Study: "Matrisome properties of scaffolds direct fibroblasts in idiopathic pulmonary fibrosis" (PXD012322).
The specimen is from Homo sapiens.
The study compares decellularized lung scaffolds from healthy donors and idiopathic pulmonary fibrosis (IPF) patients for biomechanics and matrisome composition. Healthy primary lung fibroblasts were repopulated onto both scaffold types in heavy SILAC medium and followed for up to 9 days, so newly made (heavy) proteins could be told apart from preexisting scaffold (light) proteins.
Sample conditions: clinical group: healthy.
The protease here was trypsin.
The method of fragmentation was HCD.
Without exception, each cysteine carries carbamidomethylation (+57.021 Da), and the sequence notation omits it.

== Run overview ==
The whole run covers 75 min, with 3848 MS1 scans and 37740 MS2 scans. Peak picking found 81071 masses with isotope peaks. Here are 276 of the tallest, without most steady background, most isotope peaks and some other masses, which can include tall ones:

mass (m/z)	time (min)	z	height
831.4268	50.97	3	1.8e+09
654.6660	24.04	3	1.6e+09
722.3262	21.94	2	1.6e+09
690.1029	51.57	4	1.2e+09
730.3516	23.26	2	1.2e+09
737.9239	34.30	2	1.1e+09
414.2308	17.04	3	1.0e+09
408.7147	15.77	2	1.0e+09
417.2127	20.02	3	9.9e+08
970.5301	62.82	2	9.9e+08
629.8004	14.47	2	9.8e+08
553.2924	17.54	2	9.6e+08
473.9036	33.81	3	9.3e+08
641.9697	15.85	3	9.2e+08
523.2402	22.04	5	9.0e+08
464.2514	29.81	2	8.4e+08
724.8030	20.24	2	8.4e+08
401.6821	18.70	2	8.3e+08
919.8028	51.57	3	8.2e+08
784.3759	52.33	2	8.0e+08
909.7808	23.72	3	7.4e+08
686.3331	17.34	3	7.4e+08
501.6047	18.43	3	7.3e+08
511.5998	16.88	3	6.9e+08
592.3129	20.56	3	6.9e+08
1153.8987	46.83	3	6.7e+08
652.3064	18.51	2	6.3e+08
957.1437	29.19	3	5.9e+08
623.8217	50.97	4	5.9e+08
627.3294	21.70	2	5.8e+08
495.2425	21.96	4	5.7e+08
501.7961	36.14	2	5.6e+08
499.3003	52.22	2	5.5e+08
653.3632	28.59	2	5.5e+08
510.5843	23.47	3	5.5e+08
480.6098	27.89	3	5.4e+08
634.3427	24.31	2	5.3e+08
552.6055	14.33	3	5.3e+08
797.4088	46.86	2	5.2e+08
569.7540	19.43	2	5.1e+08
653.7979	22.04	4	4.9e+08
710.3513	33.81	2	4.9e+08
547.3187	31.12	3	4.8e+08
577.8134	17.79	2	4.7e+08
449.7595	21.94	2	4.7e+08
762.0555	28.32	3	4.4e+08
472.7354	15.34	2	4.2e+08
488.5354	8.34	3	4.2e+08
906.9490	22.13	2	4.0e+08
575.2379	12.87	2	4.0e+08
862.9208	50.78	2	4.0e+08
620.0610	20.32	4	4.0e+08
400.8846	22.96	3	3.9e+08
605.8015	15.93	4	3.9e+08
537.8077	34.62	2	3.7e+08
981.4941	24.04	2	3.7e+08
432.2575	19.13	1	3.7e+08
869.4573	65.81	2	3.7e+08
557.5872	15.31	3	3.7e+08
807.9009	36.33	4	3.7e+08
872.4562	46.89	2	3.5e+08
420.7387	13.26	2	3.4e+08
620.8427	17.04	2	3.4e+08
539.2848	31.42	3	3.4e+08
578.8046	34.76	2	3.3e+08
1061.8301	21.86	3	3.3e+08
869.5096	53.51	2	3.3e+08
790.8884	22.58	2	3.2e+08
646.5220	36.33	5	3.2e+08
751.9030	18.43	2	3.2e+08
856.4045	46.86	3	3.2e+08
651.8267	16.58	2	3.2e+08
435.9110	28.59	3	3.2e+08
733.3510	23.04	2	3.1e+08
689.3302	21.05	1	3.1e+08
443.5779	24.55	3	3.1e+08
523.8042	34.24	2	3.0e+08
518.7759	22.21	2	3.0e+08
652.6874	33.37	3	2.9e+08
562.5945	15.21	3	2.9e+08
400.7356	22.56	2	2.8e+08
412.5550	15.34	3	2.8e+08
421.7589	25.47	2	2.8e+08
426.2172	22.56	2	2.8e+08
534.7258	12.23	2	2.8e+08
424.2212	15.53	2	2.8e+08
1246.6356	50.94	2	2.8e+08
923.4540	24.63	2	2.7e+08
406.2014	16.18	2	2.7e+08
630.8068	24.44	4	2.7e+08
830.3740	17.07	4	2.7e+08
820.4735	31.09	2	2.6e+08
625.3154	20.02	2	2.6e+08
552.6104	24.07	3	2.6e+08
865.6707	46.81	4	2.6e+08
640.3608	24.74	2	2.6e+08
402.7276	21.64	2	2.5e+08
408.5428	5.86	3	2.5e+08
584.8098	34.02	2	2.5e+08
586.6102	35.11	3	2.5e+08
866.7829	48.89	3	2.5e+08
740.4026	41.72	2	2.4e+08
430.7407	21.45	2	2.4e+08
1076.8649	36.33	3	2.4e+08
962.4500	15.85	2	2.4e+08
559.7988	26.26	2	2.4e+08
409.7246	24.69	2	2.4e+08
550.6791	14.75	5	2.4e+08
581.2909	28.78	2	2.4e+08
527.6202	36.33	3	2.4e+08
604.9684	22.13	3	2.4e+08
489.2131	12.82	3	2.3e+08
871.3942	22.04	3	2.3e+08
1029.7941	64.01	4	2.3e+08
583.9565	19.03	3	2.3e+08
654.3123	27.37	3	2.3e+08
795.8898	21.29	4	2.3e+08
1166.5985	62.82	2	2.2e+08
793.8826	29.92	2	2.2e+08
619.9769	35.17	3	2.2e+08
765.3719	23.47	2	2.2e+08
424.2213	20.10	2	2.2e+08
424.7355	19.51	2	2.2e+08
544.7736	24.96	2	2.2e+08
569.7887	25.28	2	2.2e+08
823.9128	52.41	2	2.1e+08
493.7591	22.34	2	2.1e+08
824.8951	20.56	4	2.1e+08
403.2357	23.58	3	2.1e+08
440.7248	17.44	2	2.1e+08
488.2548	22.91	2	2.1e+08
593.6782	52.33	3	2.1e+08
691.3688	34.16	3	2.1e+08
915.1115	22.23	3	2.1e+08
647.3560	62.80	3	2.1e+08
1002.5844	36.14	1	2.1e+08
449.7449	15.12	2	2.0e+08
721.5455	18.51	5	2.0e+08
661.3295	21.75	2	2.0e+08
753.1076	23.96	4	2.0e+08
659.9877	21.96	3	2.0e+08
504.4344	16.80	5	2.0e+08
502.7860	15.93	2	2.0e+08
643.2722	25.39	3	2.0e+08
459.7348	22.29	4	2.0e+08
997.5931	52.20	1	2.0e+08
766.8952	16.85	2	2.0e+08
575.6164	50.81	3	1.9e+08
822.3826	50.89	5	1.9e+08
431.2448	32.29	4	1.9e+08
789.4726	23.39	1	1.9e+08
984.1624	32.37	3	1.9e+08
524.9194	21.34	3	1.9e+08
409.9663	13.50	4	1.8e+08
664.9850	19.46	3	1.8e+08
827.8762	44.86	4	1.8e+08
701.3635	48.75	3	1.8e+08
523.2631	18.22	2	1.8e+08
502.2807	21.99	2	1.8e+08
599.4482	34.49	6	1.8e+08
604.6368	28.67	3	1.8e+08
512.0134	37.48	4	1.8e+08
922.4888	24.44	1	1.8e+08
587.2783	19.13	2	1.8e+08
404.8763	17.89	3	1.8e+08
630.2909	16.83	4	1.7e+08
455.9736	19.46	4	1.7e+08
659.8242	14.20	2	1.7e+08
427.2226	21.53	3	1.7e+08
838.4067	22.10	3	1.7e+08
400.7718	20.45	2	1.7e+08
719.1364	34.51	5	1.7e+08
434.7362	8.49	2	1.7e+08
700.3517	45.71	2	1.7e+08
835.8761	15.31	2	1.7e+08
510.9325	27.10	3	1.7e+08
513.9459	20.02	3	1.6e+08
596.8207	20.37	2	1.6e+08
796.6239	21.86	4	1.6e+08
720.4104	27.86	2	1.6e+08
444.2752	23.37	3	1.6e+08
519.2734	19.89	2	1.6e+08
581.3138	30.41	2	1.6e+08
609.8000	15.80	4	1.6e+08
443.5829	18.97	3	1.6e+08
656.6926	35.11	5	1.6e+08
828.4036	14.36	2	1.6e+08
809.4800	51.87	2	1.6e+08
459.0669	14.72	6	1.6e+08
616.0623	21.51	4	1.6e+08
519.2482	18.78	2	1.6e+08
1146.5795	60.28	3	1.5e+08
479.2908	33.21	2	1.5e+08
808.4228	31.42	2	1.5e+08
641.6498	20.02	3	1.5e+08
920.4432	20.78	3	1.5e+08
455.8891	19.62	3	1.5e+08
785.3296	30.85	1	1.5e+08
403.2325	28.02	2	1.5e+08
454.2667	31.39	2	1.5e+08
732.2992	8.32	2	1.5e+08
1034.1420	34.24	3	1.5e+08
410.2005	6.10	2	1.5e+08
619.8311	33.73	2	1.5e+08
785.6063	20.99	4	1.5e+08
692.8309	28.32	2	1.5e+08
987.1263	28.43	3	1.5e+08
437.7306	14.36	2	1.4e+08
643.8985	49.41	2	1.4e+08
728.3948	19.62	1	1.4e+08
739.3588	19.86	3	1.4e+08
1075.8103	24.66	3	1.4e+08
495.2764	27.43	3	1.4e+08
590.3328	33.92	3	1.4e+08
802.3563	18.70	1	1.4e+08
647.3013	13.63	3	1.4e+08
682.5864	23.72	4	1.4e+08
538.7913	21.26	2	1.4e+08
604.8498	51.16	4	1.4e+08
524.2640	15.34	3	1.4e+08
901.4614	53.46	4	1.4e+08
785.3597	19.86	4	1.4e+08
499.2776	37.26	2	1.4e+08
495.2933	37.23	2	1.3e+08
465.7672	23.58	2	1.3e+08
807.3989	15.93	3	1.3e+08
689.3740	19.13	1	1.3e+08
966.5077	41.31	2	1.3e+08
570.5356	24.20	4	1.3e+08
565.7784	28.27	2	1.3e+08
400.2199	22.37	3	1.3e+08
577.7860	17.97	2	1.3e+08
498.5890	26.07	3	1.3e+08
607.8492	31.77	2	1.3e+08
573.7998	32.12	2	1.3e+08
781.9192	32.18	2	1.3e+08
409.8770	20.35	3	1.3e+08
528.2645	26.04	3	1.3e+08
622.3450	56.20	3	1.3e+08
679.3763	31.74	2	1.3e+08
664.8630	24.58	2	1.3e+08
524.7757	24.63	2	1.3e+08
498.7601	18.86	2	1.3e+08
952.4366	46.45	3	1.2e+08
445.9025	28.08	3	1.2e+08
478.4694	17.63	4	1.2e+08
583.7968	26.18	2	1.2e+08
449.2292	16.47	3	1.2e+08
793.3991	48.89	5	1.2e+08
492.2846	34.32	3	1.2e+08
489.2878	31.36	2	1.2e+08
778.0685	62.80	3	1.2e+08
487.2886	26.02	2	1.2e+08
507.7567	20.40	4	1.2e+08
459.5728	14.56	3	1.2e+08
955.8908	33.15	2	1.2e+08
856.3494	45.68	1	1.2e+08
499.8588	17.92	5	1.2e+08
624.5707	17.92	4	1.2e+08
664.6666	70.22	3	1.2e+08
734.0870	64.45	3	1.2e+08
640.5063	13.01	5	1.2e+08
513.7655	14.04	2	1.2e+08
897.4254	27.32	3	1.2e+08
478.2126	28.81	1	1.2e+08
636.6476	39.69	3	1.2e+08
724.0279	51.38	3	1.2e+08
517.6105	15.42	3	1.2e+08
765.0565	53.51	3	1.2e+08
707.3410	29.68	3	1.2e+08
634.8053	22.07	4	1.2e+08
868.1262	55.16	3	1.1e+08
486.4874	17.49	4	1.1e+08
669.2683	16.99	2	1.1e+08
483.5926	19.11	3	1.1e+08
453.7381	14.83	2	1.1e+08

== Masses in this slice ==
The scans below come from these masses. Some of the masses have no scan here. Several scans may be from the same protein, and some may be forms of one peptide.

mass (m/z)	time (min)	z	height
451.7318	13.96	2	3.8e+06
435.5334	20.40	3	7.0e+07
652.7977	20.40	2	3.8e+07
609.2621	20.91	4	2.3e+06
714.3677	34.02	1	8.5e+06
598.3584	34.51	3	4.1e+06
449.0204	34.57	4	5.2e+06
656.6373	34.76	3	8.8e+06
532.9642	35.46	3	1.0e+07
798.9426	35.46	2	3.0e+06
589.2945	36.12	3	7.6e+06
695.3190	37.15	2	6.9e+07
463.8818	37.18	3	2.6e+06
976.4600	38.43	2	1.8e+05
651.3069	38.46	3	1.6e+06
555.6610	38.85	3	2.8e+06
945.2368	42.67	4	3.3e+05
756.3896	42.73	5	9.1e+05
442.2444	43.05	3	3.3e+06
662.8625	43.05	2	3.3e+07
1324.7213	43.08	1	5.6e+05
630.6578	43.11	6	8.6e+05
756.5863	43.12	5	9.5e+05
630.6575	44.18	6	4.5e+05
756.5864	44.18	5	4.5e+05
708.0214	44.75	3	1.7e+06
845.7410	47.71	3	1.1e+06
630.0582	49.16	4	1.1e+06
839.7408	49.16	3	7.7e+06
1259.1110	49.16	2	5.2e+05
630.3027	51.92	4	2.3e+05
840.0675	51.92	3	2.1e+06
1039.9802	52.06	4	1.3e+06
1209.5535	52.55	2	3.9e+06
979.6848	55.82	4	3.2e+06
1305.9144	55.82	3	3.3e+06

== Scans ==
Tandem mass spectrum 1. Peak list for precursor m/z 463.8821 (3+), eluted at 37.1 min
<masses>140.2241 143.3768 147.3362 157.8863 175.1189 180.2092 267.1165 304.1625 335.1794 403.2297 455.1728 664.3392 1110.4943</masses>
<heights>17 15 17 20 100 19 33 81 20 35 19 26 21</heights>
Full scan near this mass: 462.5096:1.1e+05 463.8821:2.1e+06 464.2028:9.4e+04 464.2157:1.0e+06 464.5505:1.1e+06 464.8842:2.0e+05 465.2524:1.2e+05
Putative IDs:
1. MYTGLCNFVER, 90%
Assigned peaks: [(175.12, "y1"), (267.12, "a2"), (304.16, "y2"), (403.23, "y3"), (664.34, "y5")]

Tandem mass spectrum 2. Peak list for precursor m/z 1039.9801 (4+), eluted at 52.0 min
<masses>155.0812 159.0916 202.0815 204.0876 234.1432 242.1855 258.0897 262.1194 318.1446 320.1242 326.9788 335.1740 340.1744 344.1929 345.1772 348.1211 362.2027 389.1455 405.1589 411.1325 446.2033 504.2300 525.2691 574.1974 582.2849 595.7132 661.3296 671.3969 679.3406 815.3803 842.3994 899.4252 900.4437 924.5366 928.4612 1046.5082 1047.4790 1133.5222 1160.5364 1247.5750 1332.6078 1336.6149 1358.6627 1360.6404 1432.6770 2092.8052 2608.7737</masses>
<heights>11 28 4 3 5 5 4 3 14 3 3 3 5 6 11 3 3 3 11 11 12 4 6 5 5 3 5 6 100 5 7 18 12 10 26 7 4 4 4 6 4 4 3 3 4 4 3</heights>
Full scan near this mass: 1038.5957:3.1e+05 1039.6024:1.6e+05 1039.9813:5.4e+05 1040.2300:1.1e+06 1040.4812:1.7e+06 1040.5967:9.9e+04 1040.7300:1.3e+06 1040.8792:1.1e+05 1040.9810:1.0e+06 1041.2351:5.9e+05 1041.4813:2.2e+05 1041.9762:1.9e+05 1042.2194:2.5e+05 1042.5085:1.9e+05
Putative IDs:
1. IKSCYYLPCFVTSKNECLWTDMLSNFGYPGYQSK, 90%
Assigned peaks: [(155.08, "int(PG)"), (159.09, "immonium W"), (202.08, "int(SN)"), (234.14, "y2"), (242.19, "b2"), (258.09, "int(PC)"), (262.12, "int(NF)"), (318.14, "b5-NH3 2+"), (340.17, "y6 2+"), (344.19, "y3-H2O"), (345.18, "y3-NH3"), (348.12, "int(TDM)"), (362.20, "y3"), (405.16, "int(PCF)"), (411.13, "int(SCY)"), (446.20, "int(MLSN)"), (504.23, "int(PCFV)"), (525.27, "y4"), (574.20, "int(SCYY)"), (582.28, "y5"), (661.33, "y6-H2O"), (679.34, "y6"), (815.38, "b6"), (842.40, "y7"), (899.43, "y8"), (928.46, "b7"), (1046.51, "y9"), (1160.54, "y10"), (1247.58, "y11"), (1332.61, "b10"), (1360.64, "y12")]

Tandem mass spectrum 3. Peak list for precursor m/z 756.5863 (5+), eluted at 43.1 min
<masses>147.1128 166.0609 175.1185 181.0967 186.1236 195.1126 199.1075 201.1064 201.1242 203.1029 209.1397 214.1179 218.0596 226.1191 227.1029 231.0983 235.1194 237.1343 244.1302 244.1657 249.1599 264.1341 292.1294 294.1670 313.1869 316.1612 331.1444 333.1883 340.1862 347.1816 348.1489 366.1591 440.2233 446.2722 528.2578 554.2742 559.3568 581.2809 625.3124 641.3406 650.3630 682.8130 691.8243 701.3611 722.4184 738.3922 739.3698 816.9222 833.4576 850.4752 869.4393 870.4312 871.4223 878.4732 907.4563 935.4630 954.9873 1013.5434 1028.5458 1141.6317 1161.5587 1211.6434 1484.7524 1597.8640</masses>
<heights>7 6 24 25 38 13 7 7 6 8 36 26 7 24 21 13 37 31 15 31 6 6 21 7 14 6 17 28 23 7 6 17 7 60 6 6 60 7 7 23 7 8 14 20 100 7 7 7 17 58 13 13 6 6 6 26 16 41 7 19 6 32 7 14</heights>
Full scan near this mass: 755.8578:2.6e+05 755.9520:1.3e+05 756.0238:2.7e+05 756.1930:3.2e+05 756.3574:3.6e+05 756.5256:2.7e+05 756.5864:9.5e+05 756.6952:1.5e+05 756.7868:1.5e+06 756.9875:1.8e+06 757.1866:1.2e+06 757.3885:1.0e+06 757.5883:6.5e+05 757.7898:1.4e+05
Putative IDs:
1. MPHVQYIHTEASESLCGLKLEVN(deam)KYQYLLTGR, 85%
Assigned peaks: [(175.12, "y1"), (201.11, "a2"), (201.12, "int(SL)"), (203.10, "int(TE-CO)"), (209.14, "int(HV-CO)"), (218.06, "int(CG)"), (231.10, "int(TE)"), (235.12, "int(PH)"), (237.13, "int(HV)"), (244.13, "int(N(deam)K)"), (264.13, "int(QY-CO)"), (292.13, "int(QY)"), (316.16, "y3-NH3"), (331.14, "int(LCG)"), (333.19, "y3"), (348.15, "b3-H2O"), (366.16, "b3"), (446.27, "y4"), (528.26, "int(HVQY)"), (554.27, "b9 2+"), (559.36, "y5"), (625.31, "int(PHVQY)"), (722.42, "y6"), (738.39, "int(PHVQYI)"), (833.46, "y7-NH3"), (850.48, "y7"), (869.44, "b7"), (1013.54, "y8"), (1028.55, "y17 2+"), (1141.63, "y9"), (1597.86, "y13")]

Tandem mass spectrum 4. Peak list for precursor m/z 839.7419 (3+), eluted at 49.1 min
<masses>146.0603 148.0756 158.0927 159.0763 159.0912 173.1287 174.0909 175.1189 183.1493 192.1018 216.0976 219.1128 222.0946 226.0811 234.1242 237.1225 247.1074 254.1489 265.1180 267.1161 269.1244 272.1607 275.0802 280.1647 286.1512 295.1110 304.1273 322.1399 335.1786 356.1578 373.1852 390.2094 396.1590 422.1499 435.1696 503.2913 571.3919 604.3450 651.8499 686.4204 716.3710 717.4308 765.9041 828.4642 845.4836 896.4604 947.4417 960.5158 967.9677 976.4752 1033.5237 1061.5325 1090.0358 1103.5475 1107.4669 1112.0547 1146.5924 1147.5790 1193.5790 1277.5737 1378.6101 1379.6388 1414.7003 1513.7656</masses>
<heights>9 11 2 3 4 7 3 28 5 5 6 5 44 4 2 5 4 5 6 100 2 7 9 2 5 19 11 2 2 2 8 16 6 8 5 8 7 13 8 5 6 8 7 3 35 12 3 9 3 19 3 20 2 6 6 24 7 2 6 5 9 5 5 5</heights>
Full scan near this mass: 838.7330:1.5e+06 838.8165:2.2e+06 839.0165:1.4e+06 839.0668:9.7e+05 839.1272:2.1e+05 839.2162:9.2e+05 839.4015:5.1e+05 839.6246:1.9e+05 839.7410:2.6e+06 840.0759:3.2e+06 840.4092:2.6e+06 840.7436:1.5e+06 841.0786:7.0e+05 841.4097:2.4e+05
Putative IDs:
1. MYTGLCNFVERWDQLTLSQR, 99%
Assigned peaks: [(158.09, "y1-NH3"), (159.08, "int(TG)"), (159.09, "immonium W"), (175.12, "y1"), (216.10, "int(SQ)"), (237.12, "int(YT-CO)"), (247.11, "int(YT-H2O)"), (254.15, "int(TGL-H2O)"), (265.12, "int(YT)"), (267.12, "a2"), (272.16, "int(TGL)"), (275.08, "int(CN)"), (286.15, "y2-NH3"), (295.11, "b2"), (304.13, "int(YTG-H2O)"), (322.14, "int(YTG)"), (373.19, "y3-NH3"), (390.21, "y3"), (396.16, "b3"), (422.15, "int(CNF)"), (435.17, "b4-H2O"), (503.29, "y4"), (604.35, "y5"), (651.85, "y10 2+"), (716.37, "y11 2+"), (717.43, "y6"), (765.90, "y12 2+"), (828.46, "y7-NH3"), (845.48, "y7"), (896.46, "y14 2+"), (960.52, "y8"), (967.97, "y15-NH3 2+"), (976.48, "y15 2+"), (1061.53, "y17 2+"), (1103.55, "y18-NH3 2+"), (1112.05, "y18 2+"), (1146.59, "y9"), (1193.58, "y19 2+"), (1414.70, "y11-NH3"), (1513.77, "y12-NH3")]

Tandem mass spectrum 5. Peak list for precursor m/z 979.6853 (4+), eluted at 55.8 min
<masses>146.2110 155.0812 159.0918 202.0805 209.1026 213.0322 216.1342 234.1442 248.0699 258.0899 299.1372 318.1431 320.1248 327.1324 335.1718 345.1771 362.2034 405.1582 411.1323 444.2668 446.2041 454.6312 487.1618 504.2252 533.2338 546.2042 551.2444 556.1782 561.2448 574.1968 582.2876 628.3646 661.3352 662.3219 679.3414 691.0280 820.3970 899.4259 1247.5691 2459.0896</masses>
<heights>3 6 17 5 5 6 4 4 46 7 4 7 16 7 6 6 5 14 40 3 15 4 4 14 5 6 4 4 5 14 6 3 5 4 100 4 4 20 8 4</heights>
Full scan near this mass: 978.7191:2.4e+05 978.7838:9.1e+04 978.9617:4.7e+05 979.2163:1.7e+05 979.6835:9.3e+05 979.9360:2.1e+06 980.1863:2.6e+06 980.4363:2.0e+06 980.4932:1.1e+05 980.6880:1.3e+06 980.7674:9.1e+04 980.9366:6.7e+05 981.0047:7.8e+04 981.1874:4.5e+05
Against scan 2, the neutral mass is about 241.18 Da lighter. Shared peaks include scan 2's y2, y3, y5, y6, y8 and y11. Moved by the same mass: that scan's b6 to 574.20 (b4 here).
Putative IDs:
1. SCYYLPCFVTSKNECLWTDMLSNFGYPGYQSK, 90%
Assigned peaks: [(155.08, "int(PG)"), (159.09, "immonium W"), (202.08, "int(SN)"), (216.13, "y2-H2O"), (234.14, "y2"), (248.07, "b2"), (258.09, "int(PC)"), (299.14, "int(YY-CO)"), (318.14, "int(GYP)"), (327.13, "int(YY)"), (345.18, "y3-NH3"), (362.20, "y3"), (405.16, "int(PCF)"), (411.13, "b3"), (446.20, "int(MLSN)"), (487.16, "int(CYY)"), (504.23, "int(PCFV)"), (533.23, "int(PGYQS)"), (546.20, "a4"), (561.24, "int(CLWT)"), (574.20, "b4"), (582.29, "y5"), (661.34, "y6-H2O"), (679.34, "y6"), (899.43, "y8"), (1247.57, "y11")]

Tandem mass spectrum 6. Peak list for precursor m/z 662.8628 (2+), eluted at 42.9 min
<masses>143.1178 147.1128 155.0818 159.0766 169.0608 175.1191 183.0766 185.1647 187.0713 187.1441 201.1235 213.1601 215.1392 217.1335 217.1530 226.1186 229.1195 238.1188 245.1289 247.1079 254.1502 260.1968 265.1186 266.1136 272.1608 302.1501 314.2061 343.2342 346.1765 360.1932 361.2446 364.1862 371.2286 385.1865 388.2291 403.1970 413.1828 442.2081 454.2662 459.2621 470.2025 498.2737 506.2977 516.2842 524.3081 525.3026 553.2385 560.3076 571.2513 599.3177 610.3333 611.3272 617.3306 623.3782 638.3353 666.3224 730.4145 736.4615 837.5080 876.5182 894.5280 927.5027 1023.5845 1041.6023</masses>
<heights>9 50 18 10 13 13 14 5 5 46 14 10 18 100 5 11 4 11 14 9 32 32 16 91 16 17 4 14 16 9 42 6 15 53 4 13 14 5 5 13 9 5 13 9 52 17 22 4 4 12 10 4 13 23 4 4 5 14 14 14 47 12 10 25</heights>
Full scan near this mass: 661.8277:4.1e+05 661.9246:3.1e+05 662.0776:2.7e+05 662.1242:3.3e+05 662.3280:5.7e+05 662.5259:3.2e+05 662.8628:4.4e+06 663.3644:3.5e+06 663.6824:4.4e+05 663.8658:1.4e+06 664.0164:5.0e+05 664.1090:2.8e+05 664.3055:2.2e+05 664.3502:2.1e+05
Putative IDs:
1. EGPFGTLVYTIK, 99%
Assigned peaks: [(147.11, "y1"), (155.08, "int(GP)"), (159.08, "a2"), (169.06, "b2-H2O"), (185.16, "int(LV-CO)"), (187.07, "b2"), (187.14, "int(TL-CO)"), (213.16, "int(LV)"), (215.14, "int(TL)"), (217.13, "int(PF-CO)"), (245.13, "int(PF)"), (247.11, "int(YT-H2O)"), (254.15, "int(GTL-H2O)"), (260.20, "y2"), (265.12, "int(YT)"), (266.11, "b3-H2O"), (272.16, "int(GTL)"), (302.15, "int(GPF)"), (314.21, "int(TLV)"), (343.23, "y3-H2O"), (346.18, "int(VYT-H2O)"), (361.24, "y3"), (364.19, "int(VYT)"), (371.23, "int(GTLV)"), (403.20, "int(PFGT)"), (413.18, "b4-H2O"), (470.20, "b5-H2O"), (506.30, "y4-H2O"), (516.28, "int(PFGTL)"), (524.31, "y4"), (571.25, "b6-H2O"), (623.38, "y5"), (736.46, "y6"), (837.51, "y7"), (876.52, "y8-H2O"), (894.53, "y8"), (1023.58, "y9-H2O"), (1041.60, "y9")]

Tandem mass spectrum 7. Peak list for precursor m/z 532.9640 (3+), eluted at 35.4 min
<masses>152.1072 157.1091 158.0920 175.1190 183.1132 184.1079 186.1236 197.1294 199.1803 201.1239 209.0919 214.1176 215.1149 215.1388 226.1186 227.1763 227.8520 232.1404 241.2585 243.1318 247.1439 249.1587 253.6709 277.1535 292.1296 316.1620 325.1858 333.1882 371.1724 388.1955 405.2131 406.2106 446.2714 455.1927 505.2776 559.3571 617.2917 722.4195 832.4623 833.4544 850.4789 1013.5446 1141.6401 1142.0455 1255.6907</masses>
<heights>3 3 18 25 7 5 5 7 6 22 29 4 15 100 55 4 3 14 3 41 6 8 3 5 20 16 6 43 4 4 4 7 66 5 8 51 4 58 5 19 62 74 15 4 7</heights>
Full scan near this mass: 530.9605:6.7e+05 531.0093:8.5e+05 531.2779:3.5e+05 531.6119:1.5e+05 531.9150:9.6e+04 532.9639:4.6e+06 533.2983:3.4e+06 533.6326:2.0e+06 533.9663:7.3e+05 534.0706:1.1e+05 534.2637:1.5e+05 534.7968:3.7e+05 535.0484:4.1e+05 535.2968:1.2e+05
Compared with scan 3, this peptide measures about 2182.02 Da lighter. Shared peaks include that scan's y1, y3, y4, y5, y6, y7, y8 and y9.
Putative IDs:
1. LEVNKYQYLLTGR, 99%
Assigned peaks: [(157.11, "y1-H2O"), (158.09, "y1-NH3"), (175.12, "y1"), (186.12, "int(VN-CO)"), (199.18, "int(LL-CO)"), (214.12, "int(VN)"), (215.11, "y2-NH3"), (215.14, "a2"), (227.18, "int(LL)"), (232.14, "y2"), (243.13, "b2"), (249.16, "int(YL-CO)"), (277.15, "int(YL)"), (292.13, "int(YQ)"), (316.16, "y3-NH3"), (333.19, "y3"), (405.21, "int(QYL)"), (406.21, "int(NKY)"), (446.27, "y4"), (455.19, "int(YQY)"), (505.28, "int(VNKY)"), (559.36, "y5"), (722.42, "y6"), (832.46, "y7-H2O"), (833.45, "y7-NH3"), (850.48, "y7"), (1013.54, "y8"), (1141.64, "y9"), (1255.69, "y10")]

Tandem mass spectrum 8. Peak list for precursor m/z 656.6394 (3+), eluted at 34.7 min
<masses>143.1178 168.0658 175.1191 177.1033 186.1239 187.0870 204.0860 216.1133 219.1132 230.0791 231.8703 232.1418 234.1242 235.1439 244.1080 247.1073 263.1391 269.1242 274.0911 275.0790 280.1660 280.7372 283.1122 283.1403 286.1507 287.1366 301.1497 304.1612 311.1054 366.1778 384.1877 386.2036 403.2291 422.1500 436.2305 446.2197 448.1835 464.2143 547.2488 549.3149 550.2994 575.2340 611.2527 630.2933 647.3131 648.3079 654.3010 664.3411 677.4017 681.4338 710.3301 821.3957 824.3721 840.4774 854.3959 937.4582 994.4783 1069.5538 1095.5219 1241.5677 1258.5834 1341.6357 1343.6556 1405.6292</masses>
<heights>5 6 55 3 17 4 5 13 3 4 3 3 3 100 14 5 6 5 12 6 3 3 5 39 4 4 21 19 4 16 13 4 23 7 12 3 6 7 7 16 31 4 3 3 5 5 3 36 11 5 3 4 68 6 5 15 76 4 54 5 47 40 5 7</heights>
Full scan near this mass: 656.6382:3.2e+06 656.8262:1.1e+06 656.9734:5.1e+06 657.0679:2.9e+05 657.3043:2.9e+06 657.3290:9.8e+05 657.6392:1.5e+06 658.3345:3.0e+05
Compared with scan 1, this peptide measures about 578.27 Da heavier. Shared peaks include that scan's y1, y2, y3 and y5.
Putative IDs:
1. VYDGKM(ox)YTGLCNFVER, 99%
Assigned peaks: [(175.12, "y1"), (186.12, "int(GK)"), (235.14, "a2"), (263.14, "b2"), (275.08, "int(CN)"), (283.11, "int(M(ox)Y-CO)"), (286.15, "y2-H2O"), (287.14, "y2-NH3"), (301.15, "int(DGK)"), (304.16, "y2"), (311.11, "int(M(ox)Y)"), (386.20, "y3-NH3"), (403.23, "y3"), (422.15, "int(CNF)"), (448.18, "int(DGKM(ox))"), (464.21, "int(YDGK)"), (550.30, "y4"), (647.31, "y5-NH3"), (664.34, "y5"), (824.37, "y6"), (937.46, "y7"), (994.48, "y8"), (1095.52, "y9"), (1241.57, "y10-NH3"), (1258.58, "y10"), (1405.63, "y11")]

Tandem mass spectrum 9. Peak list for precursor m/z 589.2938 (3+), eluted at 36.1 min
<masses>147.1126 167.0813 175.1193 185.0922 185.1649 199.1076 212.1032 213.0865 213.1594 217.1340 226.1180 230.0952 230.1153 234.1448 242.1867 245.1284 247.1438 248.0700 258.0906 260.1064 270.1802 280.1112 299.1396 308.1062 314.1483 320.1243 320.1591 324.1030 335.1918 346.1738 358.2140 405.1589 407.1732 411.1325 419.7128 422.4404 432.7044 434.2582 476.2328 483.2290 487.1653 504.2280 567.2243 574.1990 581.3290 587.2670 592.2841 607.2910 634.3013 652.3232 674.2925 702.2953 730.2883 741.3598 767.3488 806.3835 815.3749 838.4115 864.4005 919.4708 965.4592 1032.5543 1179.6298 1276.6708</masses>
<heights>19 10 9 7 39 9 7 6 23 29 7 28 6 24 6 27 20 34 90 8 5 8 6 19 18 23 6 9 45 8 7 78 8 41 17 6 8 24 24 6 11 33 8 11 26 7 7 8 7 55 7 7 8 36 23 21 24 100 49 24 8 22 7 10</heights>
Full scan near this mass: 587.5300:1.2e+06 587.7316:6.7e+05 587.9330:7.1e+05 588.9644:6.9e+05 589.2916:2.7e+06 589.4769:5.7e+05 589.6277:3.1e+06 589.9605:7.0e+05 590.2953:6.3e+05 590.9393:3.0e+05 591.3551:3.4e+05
Relative to scan 2, this peptide measures about 2391.03 Da lighter. Recurring here: scan 2's b2, b6 and y2.
Putative IDs:
1. IKSCYYLPCFVTSK, 99%
Assigned peaks: [(147.11, "y1"), (234.14, "y2"), (242.19, "b2"), (245.13, "b4 2+"), (335.19, "y3"), (405.16, "int(PCF)"), (407.17, "int(CFV)"), (411.13, "int(SCY)"), (419.71, "y7 2+"), (434.26, "y4"), (487.17, "int(CYY)"), (504.23, "int(PCFV)"), (574.20, "int(SCYY)"), (581.33, "y5"), (634.30, "b5-H2O"), (741.36, "y6"), (815.37, "b6"), (838.41, "y7")]

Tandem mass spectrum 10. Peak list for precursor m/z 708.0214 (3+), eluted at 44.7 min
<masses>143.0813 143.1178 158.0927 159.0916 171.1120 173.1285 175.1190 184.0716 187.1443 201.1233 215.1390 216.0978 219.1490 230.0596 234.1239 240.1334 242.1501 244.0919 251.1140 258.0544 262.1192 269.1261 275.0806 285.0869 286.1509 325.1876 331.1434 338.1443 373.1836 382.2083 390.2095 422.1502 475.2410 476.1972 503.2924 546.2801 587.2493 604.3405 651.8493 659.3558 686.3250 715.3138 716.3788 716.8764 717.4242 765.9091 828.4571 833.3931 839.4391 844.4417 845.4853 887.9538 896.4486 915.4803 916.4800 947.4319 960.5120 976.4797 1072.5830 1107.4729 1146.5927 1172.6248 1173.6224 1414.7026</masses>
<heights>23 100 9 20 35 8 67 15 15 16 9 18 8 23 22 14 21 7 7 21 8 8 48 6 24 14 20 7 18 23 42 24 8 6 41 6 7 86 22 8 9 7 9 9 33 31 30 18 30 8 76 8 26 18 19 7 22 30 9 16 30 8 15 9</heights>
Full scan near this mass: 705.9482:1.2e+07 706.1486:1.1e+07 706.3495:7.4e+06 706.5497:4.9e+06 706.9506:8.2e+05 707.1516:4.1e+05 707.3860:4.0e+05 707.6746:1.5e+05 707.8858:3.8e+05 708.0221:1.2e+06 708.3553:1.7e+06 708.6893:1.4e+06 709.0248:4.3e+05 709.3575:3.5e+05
Against scan 4, this peptide measures about 395.16 Da lighter. Recurring here: scan 4's y5, y6, y7, y8, y9, y10 2+, y11 2+ and y12 2+.
Putative IDs:
1. GLCNFVERWDQLTLSQR, 99%
Assigned peaks: [(143.12, "a2"), (158.09, "y1-NH3"), (159.09, "immonium W"), (171.11, "b2"), (173.13, "int(LS-CO)"), (175.12, "y1"), (187.14, "int(LT-CO)"), (201.12, "int(LS)"), (215.14, "int(LT)"), (216.10, "int(SQ)"), (234.12, "int(NF-CO)"), (242.15, "int(QL)"), (244.09, "int(DQ)"), (262.12, "int(NF)"), (275.08, "int(CN)"), (286.15, "y2-NH3"), (331.14, "b3"), (373.18, "y3-NH3"), (390.21, "y3"), (422.15, "int(CNF)"), (503.29, "y4"), (604.34, "y5"), (651.85, "y10 2+"), (716.38, "y11 2+"), (716.88, "y11 2+ isotope"), (717.42, "y6"), (765.91, "y12 2+"), (828.46, "y7-NH3"), (839.44, "y13 2+"), (845.49, "y7"), (887.95, "y14-NH3 2+"), (960.51, "y8"), (1146.59, "y9"), (1414.70, "y11-NH3")]

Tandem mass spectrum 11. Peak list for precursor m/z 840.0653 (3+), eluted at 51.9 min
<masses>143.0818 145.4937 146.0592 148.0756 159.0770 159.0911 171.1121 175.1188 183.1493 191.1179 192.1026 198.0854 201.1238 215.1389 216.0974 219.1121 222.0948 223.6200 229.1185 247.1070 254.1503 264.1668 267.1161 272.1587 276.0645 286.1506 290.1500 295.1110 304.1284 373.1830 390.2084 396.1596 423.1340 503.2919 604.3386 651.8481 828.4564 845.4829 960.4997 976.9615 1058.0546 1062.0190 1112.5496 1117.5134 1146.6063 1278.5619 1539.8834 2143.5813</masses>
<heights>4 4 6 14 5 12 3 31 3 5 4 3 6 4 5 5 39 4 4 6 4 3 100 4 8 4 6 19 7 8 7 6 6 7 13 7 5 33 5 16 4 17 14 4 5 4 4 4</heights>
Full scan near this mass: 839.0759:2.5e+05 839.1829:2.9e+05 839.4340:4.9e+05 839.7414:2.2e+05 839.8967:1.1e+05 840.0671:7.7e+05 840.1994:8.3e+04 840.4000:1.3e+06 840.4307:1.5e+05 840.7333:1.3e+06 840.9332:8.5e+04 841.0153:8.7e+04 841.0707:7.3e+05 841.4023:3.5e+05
Against scan 4, this peptide measures about 0.97 Da heavier. The peaks in common include that scan's b3, y1, y3, y4, y5, y7, y8 and y10 2+. Moved by the same mass, divided by the ion's charge: that scan's y15 2+ to 976.96, y17 2+ to 1062.02, y18 2+ to 1112.55.
Putative IDs:
1. MYTGLCN(deam)FVERWDQLTLSQR, 90%
Assigned peaks: [(159.08, "int(TG)"), (159.09, "immonium W"), (171.11, "int(GL)"), (175.12, "y1"), (198.09, "int(SQ-H2O)"), (201.12, "int(LS)"), (215.14, "int(LT)"), (216.10, "int(SQ)"), (229.12, "int(VE)"), (254.15, "int(TGL-H2O)"), (267.12, "a2"), (272.16, "int(TGL)"), (276.06, "int(CN(deam))"), (286.15, "y2-NH3"), (295.11, "b2"), (373.18, "y3-NH3"), (390.21, "y3"), (396.16, "b3"), (423.13, "int(CN(deam)F)"), (503.29, "y4"), (604.34, "y5"), (651.85, "y10 2+"), (828.46, "y7-NH3"), (845.48, "y7"), (960.50, "y8"), (976.96, "y15 2+"), (1062.02, "y17 2+"), (1112.55, "y18 2+")]

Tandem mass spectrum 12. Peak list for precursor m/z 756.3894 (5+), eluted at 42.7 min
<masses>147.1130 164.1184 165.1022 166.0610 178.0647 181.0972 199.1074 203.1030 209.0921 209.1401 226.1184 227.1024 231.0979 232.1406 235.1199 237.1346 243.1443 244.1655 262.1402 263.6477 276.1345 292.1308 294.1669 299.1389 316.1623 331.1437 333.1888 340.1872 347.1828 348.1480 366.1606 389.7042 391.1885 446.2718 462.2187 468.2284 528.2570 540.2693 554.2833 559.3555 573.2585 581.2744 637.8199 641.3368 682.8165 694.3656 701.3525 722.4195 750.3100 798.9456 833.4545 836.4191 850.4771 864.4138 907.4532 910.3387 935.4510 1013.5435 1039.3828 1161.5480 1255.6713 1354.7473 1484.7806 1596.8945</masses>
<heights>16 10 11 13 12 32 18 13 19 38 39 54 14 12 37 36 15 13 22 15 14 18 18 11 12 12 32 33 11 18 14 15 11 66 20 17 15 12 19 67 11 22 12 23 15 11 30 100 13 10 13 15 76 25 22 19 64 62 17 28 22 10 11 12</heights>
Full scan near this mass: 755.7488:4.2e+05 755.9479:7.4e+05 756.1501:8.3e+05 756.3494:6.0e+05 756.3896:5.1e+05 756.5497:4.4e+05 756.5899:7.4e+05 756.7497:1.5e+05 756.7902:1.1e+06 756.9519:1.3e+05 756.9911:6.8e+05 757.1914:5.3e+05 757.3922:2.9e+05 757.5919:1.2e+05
Against scan 3, the neutral mass is about 0.98 Da lighter. The peaks in common include that scan's b3, y3, y4, y5, y6, y7 and y8. Shifted by that mass: scan 3's y13 to 1596.89.
Putative IDs:
1. MPHVQYIHTEASESLCGLKLEVNKYQYLLTGR, 90%
Assigned peaks: [(232.14, "y2"), (316.16, "y3-NH3"), (331.14, "int(LCG)"), (333.19, "y3"), (348.15, "b3-H2O"), (366.16, "b3"), (446.27, "y4"), (528.26, "int(HVQY)"), (559.36, "y5"), (722.42, "y6"), (798.95, "y13 2+"), (833.45, "y7-NH3"), (850.48, "y7"), (1013.54, "y8"), (1255.67, "y10"), (1354.75, "y11"), (1596.89, "y13")]
Probably co-isolated: RHPYFYAPELLYYANKYNGVFQECCQAEDK (5+), giving y1 147.11, y2 262.14, b2 294.17, y4 462.22, b4 554.28, b5 701.35, y6 750.31, b6 864.41, y7 910.34, b7 935.45, y8 1039.38, b9 1161.55

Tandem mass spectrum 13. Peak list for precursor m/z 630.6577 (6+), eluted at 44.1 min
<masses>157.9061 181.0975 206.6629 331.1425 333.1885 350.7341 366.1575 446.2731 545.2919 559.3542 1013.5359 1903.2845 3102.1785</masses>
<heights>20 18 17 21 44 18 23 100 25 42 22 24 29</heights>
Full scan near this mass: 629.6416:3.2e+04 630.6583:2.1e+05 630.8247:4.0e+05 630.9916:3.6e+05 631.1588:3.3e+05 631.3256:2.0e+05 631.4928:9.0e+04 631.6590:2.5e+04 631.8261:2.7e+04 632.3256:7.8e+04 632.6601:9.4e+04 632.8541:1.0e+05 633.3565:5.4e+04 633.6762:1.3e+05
Putative IDs:
1. MPHVQYIHTEASESLCGLKLEVNKYQYLLTGR at M+1, 45%
2. MPHVQYIHTEASESLCGLKLEVN(deam)KYQYLLTGR, 10%
Either deamidation, or the instrument picked a heavier isotope.
Assigned peaks for the first candidate: [(331.14, "int(LCG)"), (333.19, "y3"), (366.16, "b3"), (446.27, "y4"), (559.35, "y5"), (1013.54, "y8")]

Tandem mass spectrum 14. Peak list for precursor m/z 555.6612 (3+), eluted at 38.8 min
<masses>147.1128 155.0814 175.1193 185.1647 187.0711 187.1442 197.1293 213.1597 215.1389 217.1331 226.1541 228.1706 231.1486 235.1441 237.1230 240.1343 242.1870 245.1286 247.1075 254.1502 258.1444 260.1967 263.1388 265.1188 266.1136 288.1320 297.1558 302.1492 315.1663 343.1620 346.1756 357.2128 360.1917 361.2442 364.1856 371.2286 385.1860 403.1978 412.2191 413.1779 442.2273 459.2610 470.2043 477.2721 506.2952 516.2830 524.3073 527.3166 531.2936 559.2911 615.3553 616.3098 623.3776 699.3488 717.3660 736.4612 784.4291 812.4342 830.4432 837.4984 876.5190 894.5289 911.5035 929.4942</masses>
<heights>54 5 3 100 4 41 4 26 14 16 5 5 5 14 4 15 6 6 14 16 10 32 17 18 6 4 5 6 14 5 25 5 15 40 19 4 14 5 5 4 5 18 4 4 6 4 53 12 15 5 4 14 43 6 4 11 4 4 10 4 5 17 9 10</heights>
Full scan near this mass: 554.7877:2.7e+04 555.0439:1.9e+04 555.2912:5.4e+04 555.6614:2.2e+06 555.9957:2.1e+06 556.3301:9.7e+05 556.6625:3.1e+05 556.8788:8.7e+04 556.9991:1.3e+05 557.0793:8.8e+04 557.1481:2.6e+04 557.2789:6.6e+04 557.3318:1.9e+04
Relative to scan 6, this peptide measures about 340.25 Da heavier. Recurring here: scan 6's y1, y2, y3, y4, y5, y6 and y8. Moved by the same mass: scan 6's b2 to 527.32 (b5 here).
Putative IDs:
1. LVKEGPFGTLVYTIK, 99%
Assigned peaks: [(147.11, "y1"), (155.08, "int(GP)"), (185.16, "a2"), (187.07, "int(EG)"), (187.14, "int(TL-CO)"), (197.13, "int(TL-H2O)"), (213.16, "b2"), (215.14, "int(TL)"), (217.13, "int(PF-CO)"), (228.17, "int(VK)"), (235.14, "int(VY-CO)"), (237.12, "int(YT-CO)"), (240.13, "int(KE-H2O)"), (242.19, "y2-H2O"), (245.13, "int(PF)"), (247.11, "int(YT-H2O)"), (258.14, "int(KE)"), (260.20, "y2"), (263.14, "int(VY)"), (265.12, "int(YT)"), (297.16, "int(KEG-H2O)"), (302.15, "int(GPF)"), (315.17, "int(KEG)"), (346.18, "int(VYT-H2O)"), (357.21, "int(VKE)"), (361.24, "y3"), (364.19, "int(VYT)"), (371.23, "int(GTLV)"), (403.20, "int(PFGT)"), (412.22, "int(KEGP)"), (477.27, "int(TLVY)"), (506.30, "y4-H2O"), (516.28, "int(PFGTL)"), (524.31, "y4"), (527.32, "b5"), (623.38, "y5"), (736.46, "y6"), (876.52, "y8-H2O"), (894.53, "y8"), (911.50, "b9-H2O")]

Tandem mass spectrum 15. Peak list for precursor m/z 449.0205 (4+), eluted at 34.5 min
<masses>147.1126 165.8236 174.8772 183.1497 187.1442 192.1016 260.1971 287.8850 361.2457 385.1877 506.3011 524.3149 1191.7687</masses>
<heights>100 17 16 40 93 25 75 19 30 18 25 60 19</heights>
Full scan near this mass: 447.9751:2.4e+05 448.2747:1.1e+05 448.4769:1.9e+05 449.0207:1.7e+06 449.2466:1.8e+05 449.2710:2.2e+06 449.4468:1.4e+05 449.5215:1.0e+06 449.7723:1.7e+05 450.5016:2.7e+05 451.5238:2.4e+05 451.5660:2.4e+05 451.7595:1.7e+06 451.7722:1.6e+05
Compared with scan 14, the neutral mass is about 128.09 Da heavier. Recurring here: that scan's y1, y2, y3 and y4.
Putative IDs:
1. KLVKEGPFGTLVYTIK, 90%
Assigned peaks: [(147.11, "y1"), (260.20, "y2"), (361.25, "y3"), (506.30, "y4-H2O"), (524.31, "y4")]

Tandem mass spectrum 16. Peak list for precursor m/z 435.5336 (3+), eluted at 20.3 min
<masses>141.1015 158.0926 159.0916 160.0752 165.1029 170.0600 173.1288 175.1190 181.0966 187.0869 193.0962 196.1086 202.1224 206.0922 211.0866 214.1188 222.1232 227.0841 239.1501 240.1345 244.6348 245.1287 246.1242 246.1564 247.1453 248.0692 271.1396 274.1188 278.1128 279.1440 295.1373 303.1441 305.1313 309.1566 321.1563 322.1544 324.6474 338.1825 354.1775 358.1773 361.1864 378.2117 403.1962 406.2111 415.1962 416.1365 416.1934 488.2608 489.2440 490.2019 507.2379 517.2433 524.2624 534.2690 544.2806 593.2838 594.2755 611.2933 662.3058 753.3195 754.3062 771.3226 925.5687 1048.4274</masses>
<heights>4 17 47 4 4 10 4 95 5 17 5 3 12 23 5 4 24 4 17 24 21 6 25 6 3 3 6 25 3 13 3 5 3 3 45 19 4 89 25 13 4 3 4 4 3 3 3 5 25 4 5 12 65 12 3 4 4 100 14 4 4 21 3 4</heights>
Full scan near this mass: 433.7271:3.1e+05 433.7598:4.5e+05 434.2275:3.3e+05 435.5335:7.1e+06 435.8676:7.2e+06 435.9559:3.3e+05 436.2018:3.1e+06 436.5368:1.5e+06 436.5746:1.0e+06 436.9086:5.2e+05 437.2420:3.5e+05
Putative IDs:
1. QKGGYCSWYR, 99%
Assigned peaks: [(158.09, "y1-NH3"), (159.09, "immonium W"), (175.12, "y1"), (239.15, "b2-H2O"), (240.13, "b2-NH3"), (246.12, "int(SW-CO)"), (248.07, "int(CS)"), (274.12, "int(SW)"), (278.11, "int(GGY)"), (321.16, "y2-NH3"), (338.18, "y2"), (354.18, "b4-NH3"), (406.21, "int(KGGY)"), (507.24, "y3-NH3"), (517.24, "b5-NH3"), (524.26, "y3"), (534.27, "b5"), (593.28, "y4-H2O"), (611.29, "y4"), (753.32, "y5-H2O"), (771.32, "y5"), (1048.43, "y8")]

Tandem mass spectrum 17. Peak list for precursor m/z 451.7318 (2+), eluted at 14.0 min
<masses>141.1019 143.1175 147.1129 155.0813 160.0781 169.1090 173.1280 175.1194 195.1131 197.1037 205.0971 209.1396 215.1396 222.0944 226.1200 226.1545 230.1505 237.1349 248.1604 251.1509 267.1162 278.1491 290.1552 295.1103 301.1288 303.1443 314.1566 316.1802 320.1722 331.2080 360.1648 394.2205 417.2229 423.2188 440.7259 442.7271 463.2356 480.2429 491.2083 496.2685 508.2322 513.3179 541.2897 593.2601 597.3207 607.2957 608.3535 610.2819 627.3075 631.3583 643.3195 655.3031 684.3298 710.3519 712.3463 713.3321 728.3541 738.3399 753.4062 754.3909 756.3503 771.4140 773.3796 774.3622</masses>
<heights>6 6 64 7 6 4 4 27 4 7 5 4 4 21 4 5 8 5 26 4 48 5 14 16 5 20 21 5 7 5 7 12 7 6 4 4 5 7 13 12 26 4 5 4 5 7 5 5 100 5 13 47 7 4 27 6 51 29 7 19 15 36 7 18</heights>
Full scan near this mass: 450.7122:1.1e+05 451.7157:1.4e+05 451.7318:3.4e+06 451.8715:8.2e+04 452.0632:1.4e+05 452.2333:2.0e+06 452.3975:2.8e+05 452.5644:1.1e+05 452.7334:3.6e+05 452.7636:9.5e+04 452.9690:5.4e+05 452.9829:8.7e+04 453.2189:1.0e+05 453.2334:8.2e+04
Putative IDs:
1. MYRGFTK, 95%
Assigned peaks: [(147.11, "y1"), (205.10, "int(GF)"), (230.15, "y2-H2O"), (248.16, "y2"), (267.12, "a2"), (295.11, "b2"), (320.17, "int(YR)"), (423.22, "a3"), (442.73, "precursor-H2O 2+"), (491.21, "b4-NH3"), (508.23, "b4"), (608.35, "y5"), (627.31, "a5"), (655.30, "b5"), (728.35, "a6"), (738.34, "b6-H2O"), (753.41, "y6-H2O"), (754.39, "y6-NH3"), (756.35, "b6"), (771.41, "y6")]

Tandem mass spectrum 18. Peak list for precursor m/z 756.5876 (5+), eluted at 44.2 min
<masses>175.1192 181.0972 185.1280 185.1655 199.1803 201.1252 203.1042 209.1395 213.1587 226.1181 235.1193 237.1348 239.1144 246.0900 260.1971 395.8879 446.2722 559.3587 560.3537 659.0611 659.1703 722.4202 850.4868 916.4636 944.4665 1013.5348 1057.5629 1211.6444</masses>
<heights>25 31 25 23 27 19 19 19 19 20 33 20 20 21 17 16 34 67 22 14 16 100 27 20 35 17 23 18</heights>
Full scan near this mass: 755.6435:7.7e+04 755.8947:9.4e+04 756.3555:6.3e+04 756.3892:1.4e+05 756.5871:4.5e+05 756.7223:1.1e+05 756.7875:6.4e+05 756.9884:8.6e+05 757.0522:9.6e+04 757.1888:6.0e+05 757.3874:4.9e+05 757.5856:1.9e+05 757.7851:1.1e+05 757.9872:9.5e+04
Putative IDs:
1. MPHVQYIHTEASESLCGLKLEVNKYQYLLTGR at M+1, 45%
2. MPHVQYIHTEASESLCGLKLEVN(deam)KYQYLLTGR, 10%
Either deamidation, or the instrument picked a heavier isotope.
Assigned peaks for the first candidate: [(175.12, "y1"), (446.27, "y4"), (559.36, "y5"), (722.42, "y6"), (850.49, "y7"), (1013.53, "y8")]

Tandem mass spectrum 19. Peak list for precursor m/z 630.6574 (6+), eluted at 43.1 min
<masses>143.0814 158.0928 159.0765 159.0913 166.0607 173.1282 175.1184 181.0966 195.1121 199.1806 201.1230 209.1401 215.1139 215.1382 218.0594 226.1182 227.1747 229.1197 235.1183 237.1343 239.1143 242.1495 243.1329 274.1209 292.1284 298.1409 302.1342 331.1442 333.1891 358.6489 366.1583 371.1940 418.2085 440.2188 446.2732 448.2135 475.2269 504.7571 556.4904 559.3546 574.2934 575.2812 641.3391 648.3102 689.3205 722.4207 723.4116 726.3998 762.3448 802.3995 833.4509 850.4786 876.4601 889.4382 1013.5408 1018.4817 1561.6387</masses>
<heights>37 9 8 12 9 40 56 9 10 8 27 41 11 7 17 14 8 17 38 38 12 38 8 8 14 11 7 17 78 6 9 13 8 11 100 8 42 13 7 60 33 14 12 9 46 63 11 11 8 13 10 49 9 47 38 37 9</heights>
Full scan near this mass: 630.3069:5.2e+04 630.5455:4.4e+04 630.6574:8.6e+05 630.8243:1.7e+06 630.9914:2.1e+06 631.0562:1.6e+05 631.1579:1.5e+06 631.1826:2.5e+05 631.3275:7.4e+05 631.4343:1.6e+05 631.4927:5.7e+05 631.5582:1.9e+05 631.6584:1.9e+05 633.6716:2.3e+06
Putative IDs:
1. MPHVQYIHTEASESLCGLKLEVNKYQYLLTGR at M+1, 65%
2. MPHVQYIHTEASESLCGLKLEVN(deam)KYQYLLTGR, 20%
Either deamidation, or the instrument picked a heavier isotope.
Assigned peaks for the first candidate: [(158.09, "y1-NH3"), (159.08, "int(AS)"), (173.13, "int(SL-CO)"), (175.12, "y1"), (199.18, "int(LL-CO)"), (201.12, "int(SL)"), (209.14, "int(HV-CO)"), (215.11, "y2-NH3"), (215.14, "int(LT)"), (218.06, "int(CG)"), (227.17, "int(LL)"), (229.12, "int(EV)"), (235.12, "int(PH)"), (237.13, "int(HV)"), (239.11, "int(HT)"), (243.13, "int(LE)"), (274.12, "int(LC)"), (292.13, "int(QY)"), (302.13, "int(TEA)"), (331.14, "int(LCG)"), (333.19, "y3"), (366.16, "b3"), (446.27, "y4"), (559.35, "y5"), (575.28, "b15 3+"), (689.32, "b12-NH3 2+"), (722.42, "y6"), (723.41, "y18 3+"), (762.34, "b13 2+"), (833.45, "y7-NH3"), (850.48, "y7"), (1013.54, "y8"), (1018.48, "b18-H2O 2+")]

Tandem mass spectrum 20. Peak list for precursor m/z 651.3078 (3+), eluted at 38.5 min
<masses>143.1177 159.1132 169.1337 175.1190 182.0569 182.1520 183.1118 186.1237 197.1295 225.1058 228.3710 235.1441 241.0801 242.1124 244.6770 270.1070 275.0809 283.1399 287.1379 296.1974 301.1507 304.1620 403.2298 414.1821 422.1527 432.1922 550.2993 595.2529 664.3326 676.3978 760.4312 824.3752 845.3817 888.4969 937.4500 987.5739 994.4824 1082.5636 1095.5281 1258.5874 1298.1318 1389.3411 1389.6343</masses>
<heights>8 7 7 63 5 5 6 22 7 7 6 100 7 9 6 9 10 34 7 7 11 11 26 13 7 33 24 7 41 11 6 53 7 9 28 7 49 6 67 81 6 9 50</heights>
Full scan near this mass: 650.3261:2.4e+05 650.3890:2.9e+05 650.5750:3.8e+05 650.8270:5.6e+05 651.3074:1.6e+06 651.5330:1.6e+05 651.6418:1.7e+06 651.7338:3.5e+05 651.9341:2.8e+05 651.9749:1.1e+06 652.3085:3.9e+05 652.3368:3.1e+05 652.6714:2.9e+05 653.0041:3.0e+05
Against scan 8, this peptide measures about 15.99 Da lighter. The peaks in common include scan 8's y3, y4, y5, y6, y7, y8, y9 and y10. Shifted by that mass: that scan's y11 to 1389.63.
Putative IDs:
1. VYDGKMYTGLCNFVER, 99%
Assigned peaks: [(175.12, "y1"), (186.12, "int(GK)"), (235.14, "a2"), (275.08, "int(CN)"), (287.14, "y2-NH3"), (301.15, "int(DGK)"), (304.16, "y2"), (403.23, "y3"), (422.15, "int(CNF)"), (432.19, "int(DGKM)"), (550.30, "y4"), (664.33, "y5"), (824.38, "y6"), (845.38, "y14 2+"), (937.45, "y7"), (994.48, "y8"), (1095.53, "y9"), (1258.59, "y10"), (1389.63, "y11")]

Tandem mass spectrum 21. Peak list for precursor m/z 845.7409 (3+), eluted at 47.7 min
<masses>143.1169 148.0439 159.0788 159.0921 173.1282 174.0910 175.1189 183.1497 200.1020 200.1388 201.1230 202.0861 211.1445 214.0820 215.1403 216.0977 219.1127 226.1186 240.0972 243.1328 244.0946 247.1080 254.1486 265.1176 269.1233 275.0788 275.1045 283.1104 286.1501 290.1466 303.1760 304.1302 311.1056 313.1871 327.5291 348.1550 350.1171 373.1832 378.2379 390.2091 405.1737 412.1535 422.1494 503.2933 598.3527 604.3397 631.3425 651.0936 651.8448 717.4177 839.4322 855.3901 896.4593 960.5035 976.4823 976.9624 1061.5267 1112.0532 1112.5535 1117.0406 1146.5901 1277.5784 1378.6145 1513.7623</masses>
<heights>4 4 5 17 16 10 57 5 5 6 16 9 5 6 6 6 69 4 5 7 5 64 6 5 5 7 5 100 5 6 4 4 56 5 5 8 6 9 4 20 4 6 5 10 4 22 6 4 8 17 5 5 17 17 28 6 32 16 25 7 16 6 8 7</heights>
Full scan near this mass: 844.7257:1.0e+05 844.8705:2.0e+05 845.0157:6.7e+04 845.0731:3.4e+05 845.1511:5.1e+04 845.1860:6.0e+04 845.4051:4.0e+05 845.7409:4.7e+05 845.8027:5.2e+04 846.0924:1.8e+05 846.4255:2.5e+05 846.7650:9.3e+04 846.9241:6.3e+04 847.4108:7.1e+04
Putative IDs:
1. M(ox)YTGLCNFVERWDQLTLSQR at M+2, 99%
Assigned peaks: [(159.09, "immonium W"), (173.13, "int(LS-CO)"), (175.12, "y1"), (201.12, "int(LS)"), (215.14, "int(LT)"), (216.10, "int(SQ)"), (244.09, "int(DQ)"), (247.11, "b2-CH4SO"), (265.12, "int(YT)"), (275.08, "int(CN)"), (283.11, "a2"), (286.15, "y2-NH3"), (303.18, "y2"), (311.11, "b2"), (348.16, "b3-CH4SO"), (373.18, "y3-NH3"), (390.21, "y3"), (405.17, "b4-CH4SO"), (412.15, "b3"), (422.15, "int(CNF)"), (503.29, "y4"), (604.34, "y5"), (651.84, "y10 2+"), (717.42, "y6"), (839.43, "y13 2+"), (896.46, "y14 2+"), (960.50, "y8"), (976.48, "y15 2+"), (1061.53, "y17 2+"), (1112.05, "y18 2+"), (1112.55, "y18 2+ isotope"), (1146.59, "y9"), (1513.76, "y12-NH3")]

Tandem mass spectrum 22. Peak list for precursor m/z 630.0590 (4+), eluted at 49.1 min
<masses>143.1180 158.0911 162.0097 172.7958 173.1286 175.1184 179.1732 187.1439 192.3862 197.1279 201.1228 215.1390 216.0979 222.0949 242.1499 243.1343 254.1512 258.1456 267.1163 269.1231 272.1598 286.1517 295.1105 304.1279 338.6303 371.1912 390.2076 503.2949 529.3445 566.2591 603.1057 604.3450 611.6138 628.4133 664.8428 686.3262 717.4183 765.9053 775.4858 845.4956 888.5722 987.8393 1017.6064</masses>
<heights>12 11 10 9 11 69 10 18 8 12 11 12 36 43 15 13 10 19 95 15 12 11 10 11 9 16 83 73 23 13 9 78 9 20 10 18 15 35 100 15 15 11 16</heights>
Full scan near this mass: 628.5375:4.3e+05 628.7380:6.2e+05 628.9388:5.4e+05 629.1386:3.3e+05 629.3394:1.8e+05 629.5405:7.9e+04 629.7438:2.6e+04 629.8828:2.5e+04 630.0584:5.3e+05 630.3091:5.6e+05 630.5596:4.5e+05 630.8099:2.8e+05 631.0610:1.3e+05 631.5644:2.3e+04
The same neutral mass as scan 4, in a different charge state and at about the same time. The peaks in common include scan 4's b2, y1, y3, y4, y5, y6, y7 and y12 2+.
Putative IDs:
1. MYTGLCNFVERWDQLTLSQR, 99%
Assigned peaks: [(158.09, "y1-NH3"), (173.13, "int(LS-CO)"), (175.12, "y1"), (187.14, "int(LT-CO)"), (197.13, "int(LT-H2O)"), (201.12, "int(LS)"), (215.14, "int(LT)"), (216.10, "int(SQ)"), (254.15, "int(TGL-H2O)"), (267.12, "a2"), (272.16, "int(TGL)"), (286.15, "y2-NH3"), (295.11, "b2"), (390.21, "y3"), (503.29, "y4"), (566.26, "b5"), (604.35, "y5"), (686.33, "b11 2+"), (717.42, "y6"), (765.91, "y12 2+"), (845.50, "y7")]
Probably co-isolated: AGIEIFVVVVGR (2+), giving b3 242.15, b4 371.19, y5 529.34, y6 628.41, y7 775.49, y8 888.57, y9 1017.61

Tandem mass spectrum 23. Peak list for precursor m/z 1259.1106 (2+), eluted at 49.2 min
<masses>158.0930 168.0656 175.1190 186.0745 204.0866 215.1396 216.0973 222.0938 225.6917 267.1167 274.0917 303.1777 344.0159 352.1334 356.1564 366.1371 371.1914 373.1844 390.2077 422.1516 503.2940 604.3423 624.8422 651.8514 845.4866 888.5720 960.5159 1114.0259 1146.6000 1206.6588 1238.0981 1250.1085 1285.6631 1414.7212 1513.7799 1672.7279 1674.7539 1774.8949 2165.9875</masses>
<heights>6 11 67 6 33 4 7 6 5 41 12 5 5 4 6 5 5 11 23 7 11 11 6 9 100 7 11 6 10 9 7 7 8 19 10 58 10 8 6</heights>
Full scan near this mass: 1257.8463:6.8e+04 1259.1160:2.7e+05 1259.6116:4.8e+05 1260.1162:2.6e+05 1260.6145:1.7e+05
Same neutral mass as scan 22, in a different charge state and at about the same time. Shared peaks include that scan's y1, y3, y4, y5 and y7.
Putative IDs:
1. MYTGLCNFVERWDQLTLSQR, 90%
Assigned peaks: [(158.09, "y1-NH3"), (175.12, "y1"), (215.14, "int(LT)"), (216.10, "int(SQ)"), (267.12, "a2"), (303.18, "y2"), (373.18, "y3-NH3"), (390.21, "y3"), (422.15, "int(CNF)"), (503.29, "y4"), (604.34, "y5"), (651.85, "y10 2+"), (845.49, "y7"), (960.52, "y8"), (1146.60, "y9"), (1250.11, "precursor-H2O 2+"), (1285.66, "y10-NH3"), (1414.72, "y11-NH3"), (1513.78, "y12-NH3"), (1672.73, "b13"), (1774.89, "y14-NH3")]

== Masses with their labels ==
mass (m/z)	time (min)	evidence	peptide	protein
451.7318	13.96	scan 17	MYRGFTK	TIMP3
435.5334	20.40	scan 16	QKGGYCSWYR	TIMP3
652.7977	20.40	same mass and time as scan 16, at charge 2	QKGGYCSWYR	TIMP3
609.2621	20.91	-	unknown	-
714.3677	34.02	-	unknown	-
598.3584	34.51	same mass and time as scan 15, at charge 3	KLVKEGPFGTLVYTIK	TIMP3
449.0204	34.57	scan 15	KLVKEGPFGTLVYTIK	TIMP3
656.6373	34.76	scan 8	VYDGKM(ox)YTGLCNFVER	TIMP3
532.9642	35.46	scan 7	LEVNKYQYLLTGR	TIMP3
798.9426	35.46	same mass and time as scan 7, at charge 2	LEVNKYQYLLTGR	TIMP3
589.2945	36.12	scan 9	IKSCYYLPCFVTSK	TIMP3
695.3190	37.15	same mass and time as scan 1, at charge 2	MYTGLCNFVER	TIMP3
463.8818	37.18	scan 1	MYTGLCNFVER	TIMP3
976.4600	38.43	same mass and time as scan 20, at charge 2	VYDGKMYTGLCNFVER	TIMP3
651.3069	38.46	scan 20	VYDGKMYTGLCNFVER	TIMP3
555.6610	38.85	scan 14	LVKEGPFGTLVYTIK	TIMP3
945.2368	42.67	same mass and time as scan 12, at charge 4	MPHVQYIHTEASESLCGLKLEVNKYQYLLTGR	TIMP3
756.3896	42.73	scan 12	MPHVQYIHTEASESLCGLKLEVNKYQYLLTGR	TIMP3
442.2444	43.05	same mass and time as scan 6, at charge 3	EGPFGTLVYTIK	TIMP3
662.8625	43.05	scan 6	EGPFGTLVYTIK	TIMP3
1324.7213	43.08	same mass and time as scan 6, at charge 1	EGPFGTLVYTIK	TIMP3
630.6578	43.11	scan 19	MPHVQYIHTEASESLCGLKLEVNKYQYLLTGR at M+1 (uncertain)	TIMP3
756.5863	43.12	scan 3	MPHVQYIHTEASESLCGLKLEVN(deam)KYQYLLTGR	TIMP3
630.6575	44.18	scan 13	MPHVQYIHTEASESLCGLKLEVNKYQYLLTGR at M+1 (only a guess)	TIMP3, if the peptide is right
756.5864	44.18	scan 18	MPHVQYIHTEASESLCGLKLEVNKYQYLLTGR at M+1 (only a guess)	TIMP3, if the peptide is right
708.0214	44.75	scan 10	GLCNFVERWDQLTLSQR	TIMP3
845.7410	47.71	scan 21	M(ox)YTGLCNFVERWDQLTLSQR at M+2	TIMP3
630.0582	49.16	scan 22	MYTGLCNFVERWDQLTLSQR	TIMP3
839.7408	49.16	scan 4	MYTGLCNFVERWDQLTLSQR	TIMP3
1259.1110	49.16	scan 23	MYTGLCNFVERWDQLTLSQR	TIMP3
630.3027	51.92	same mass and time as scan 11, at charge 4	MYTGLCN(deam)FVERWDQLTLSQR	TIMP3
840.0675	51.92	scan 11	MYTGLCN(deam)FVERWDQLTLSQR	TIMP3
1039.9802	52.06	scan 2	IKSCYYLPCFVTSKNECLWTDMLSNFGYPGYQSK	TIMP3
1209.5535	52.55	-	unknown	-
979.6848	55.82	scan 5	SCYYLPCFVTSKNECLWTDMLSNFGYPGYQSK	TIMP3
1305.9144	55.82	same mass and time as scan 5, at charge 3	SCYYLPCFVTSKNECLWTDMLSNFGYPGYQSK	TIMP3

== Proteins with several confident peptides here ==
- Scans 1, 2, 3, 4, 5, 6, 7, 8, 9, 10, 11, 12, 14, 15, 16, 17, 19, 20, 21, 22 and 23: 14 peptides of Metalloproteinase inhibitor 3 (TIMP3, P35625). These scans cover residues 50-65, 69-132, 147-180 and 187-196 of its 211 residues. Scans 13 and 18 may belong here too.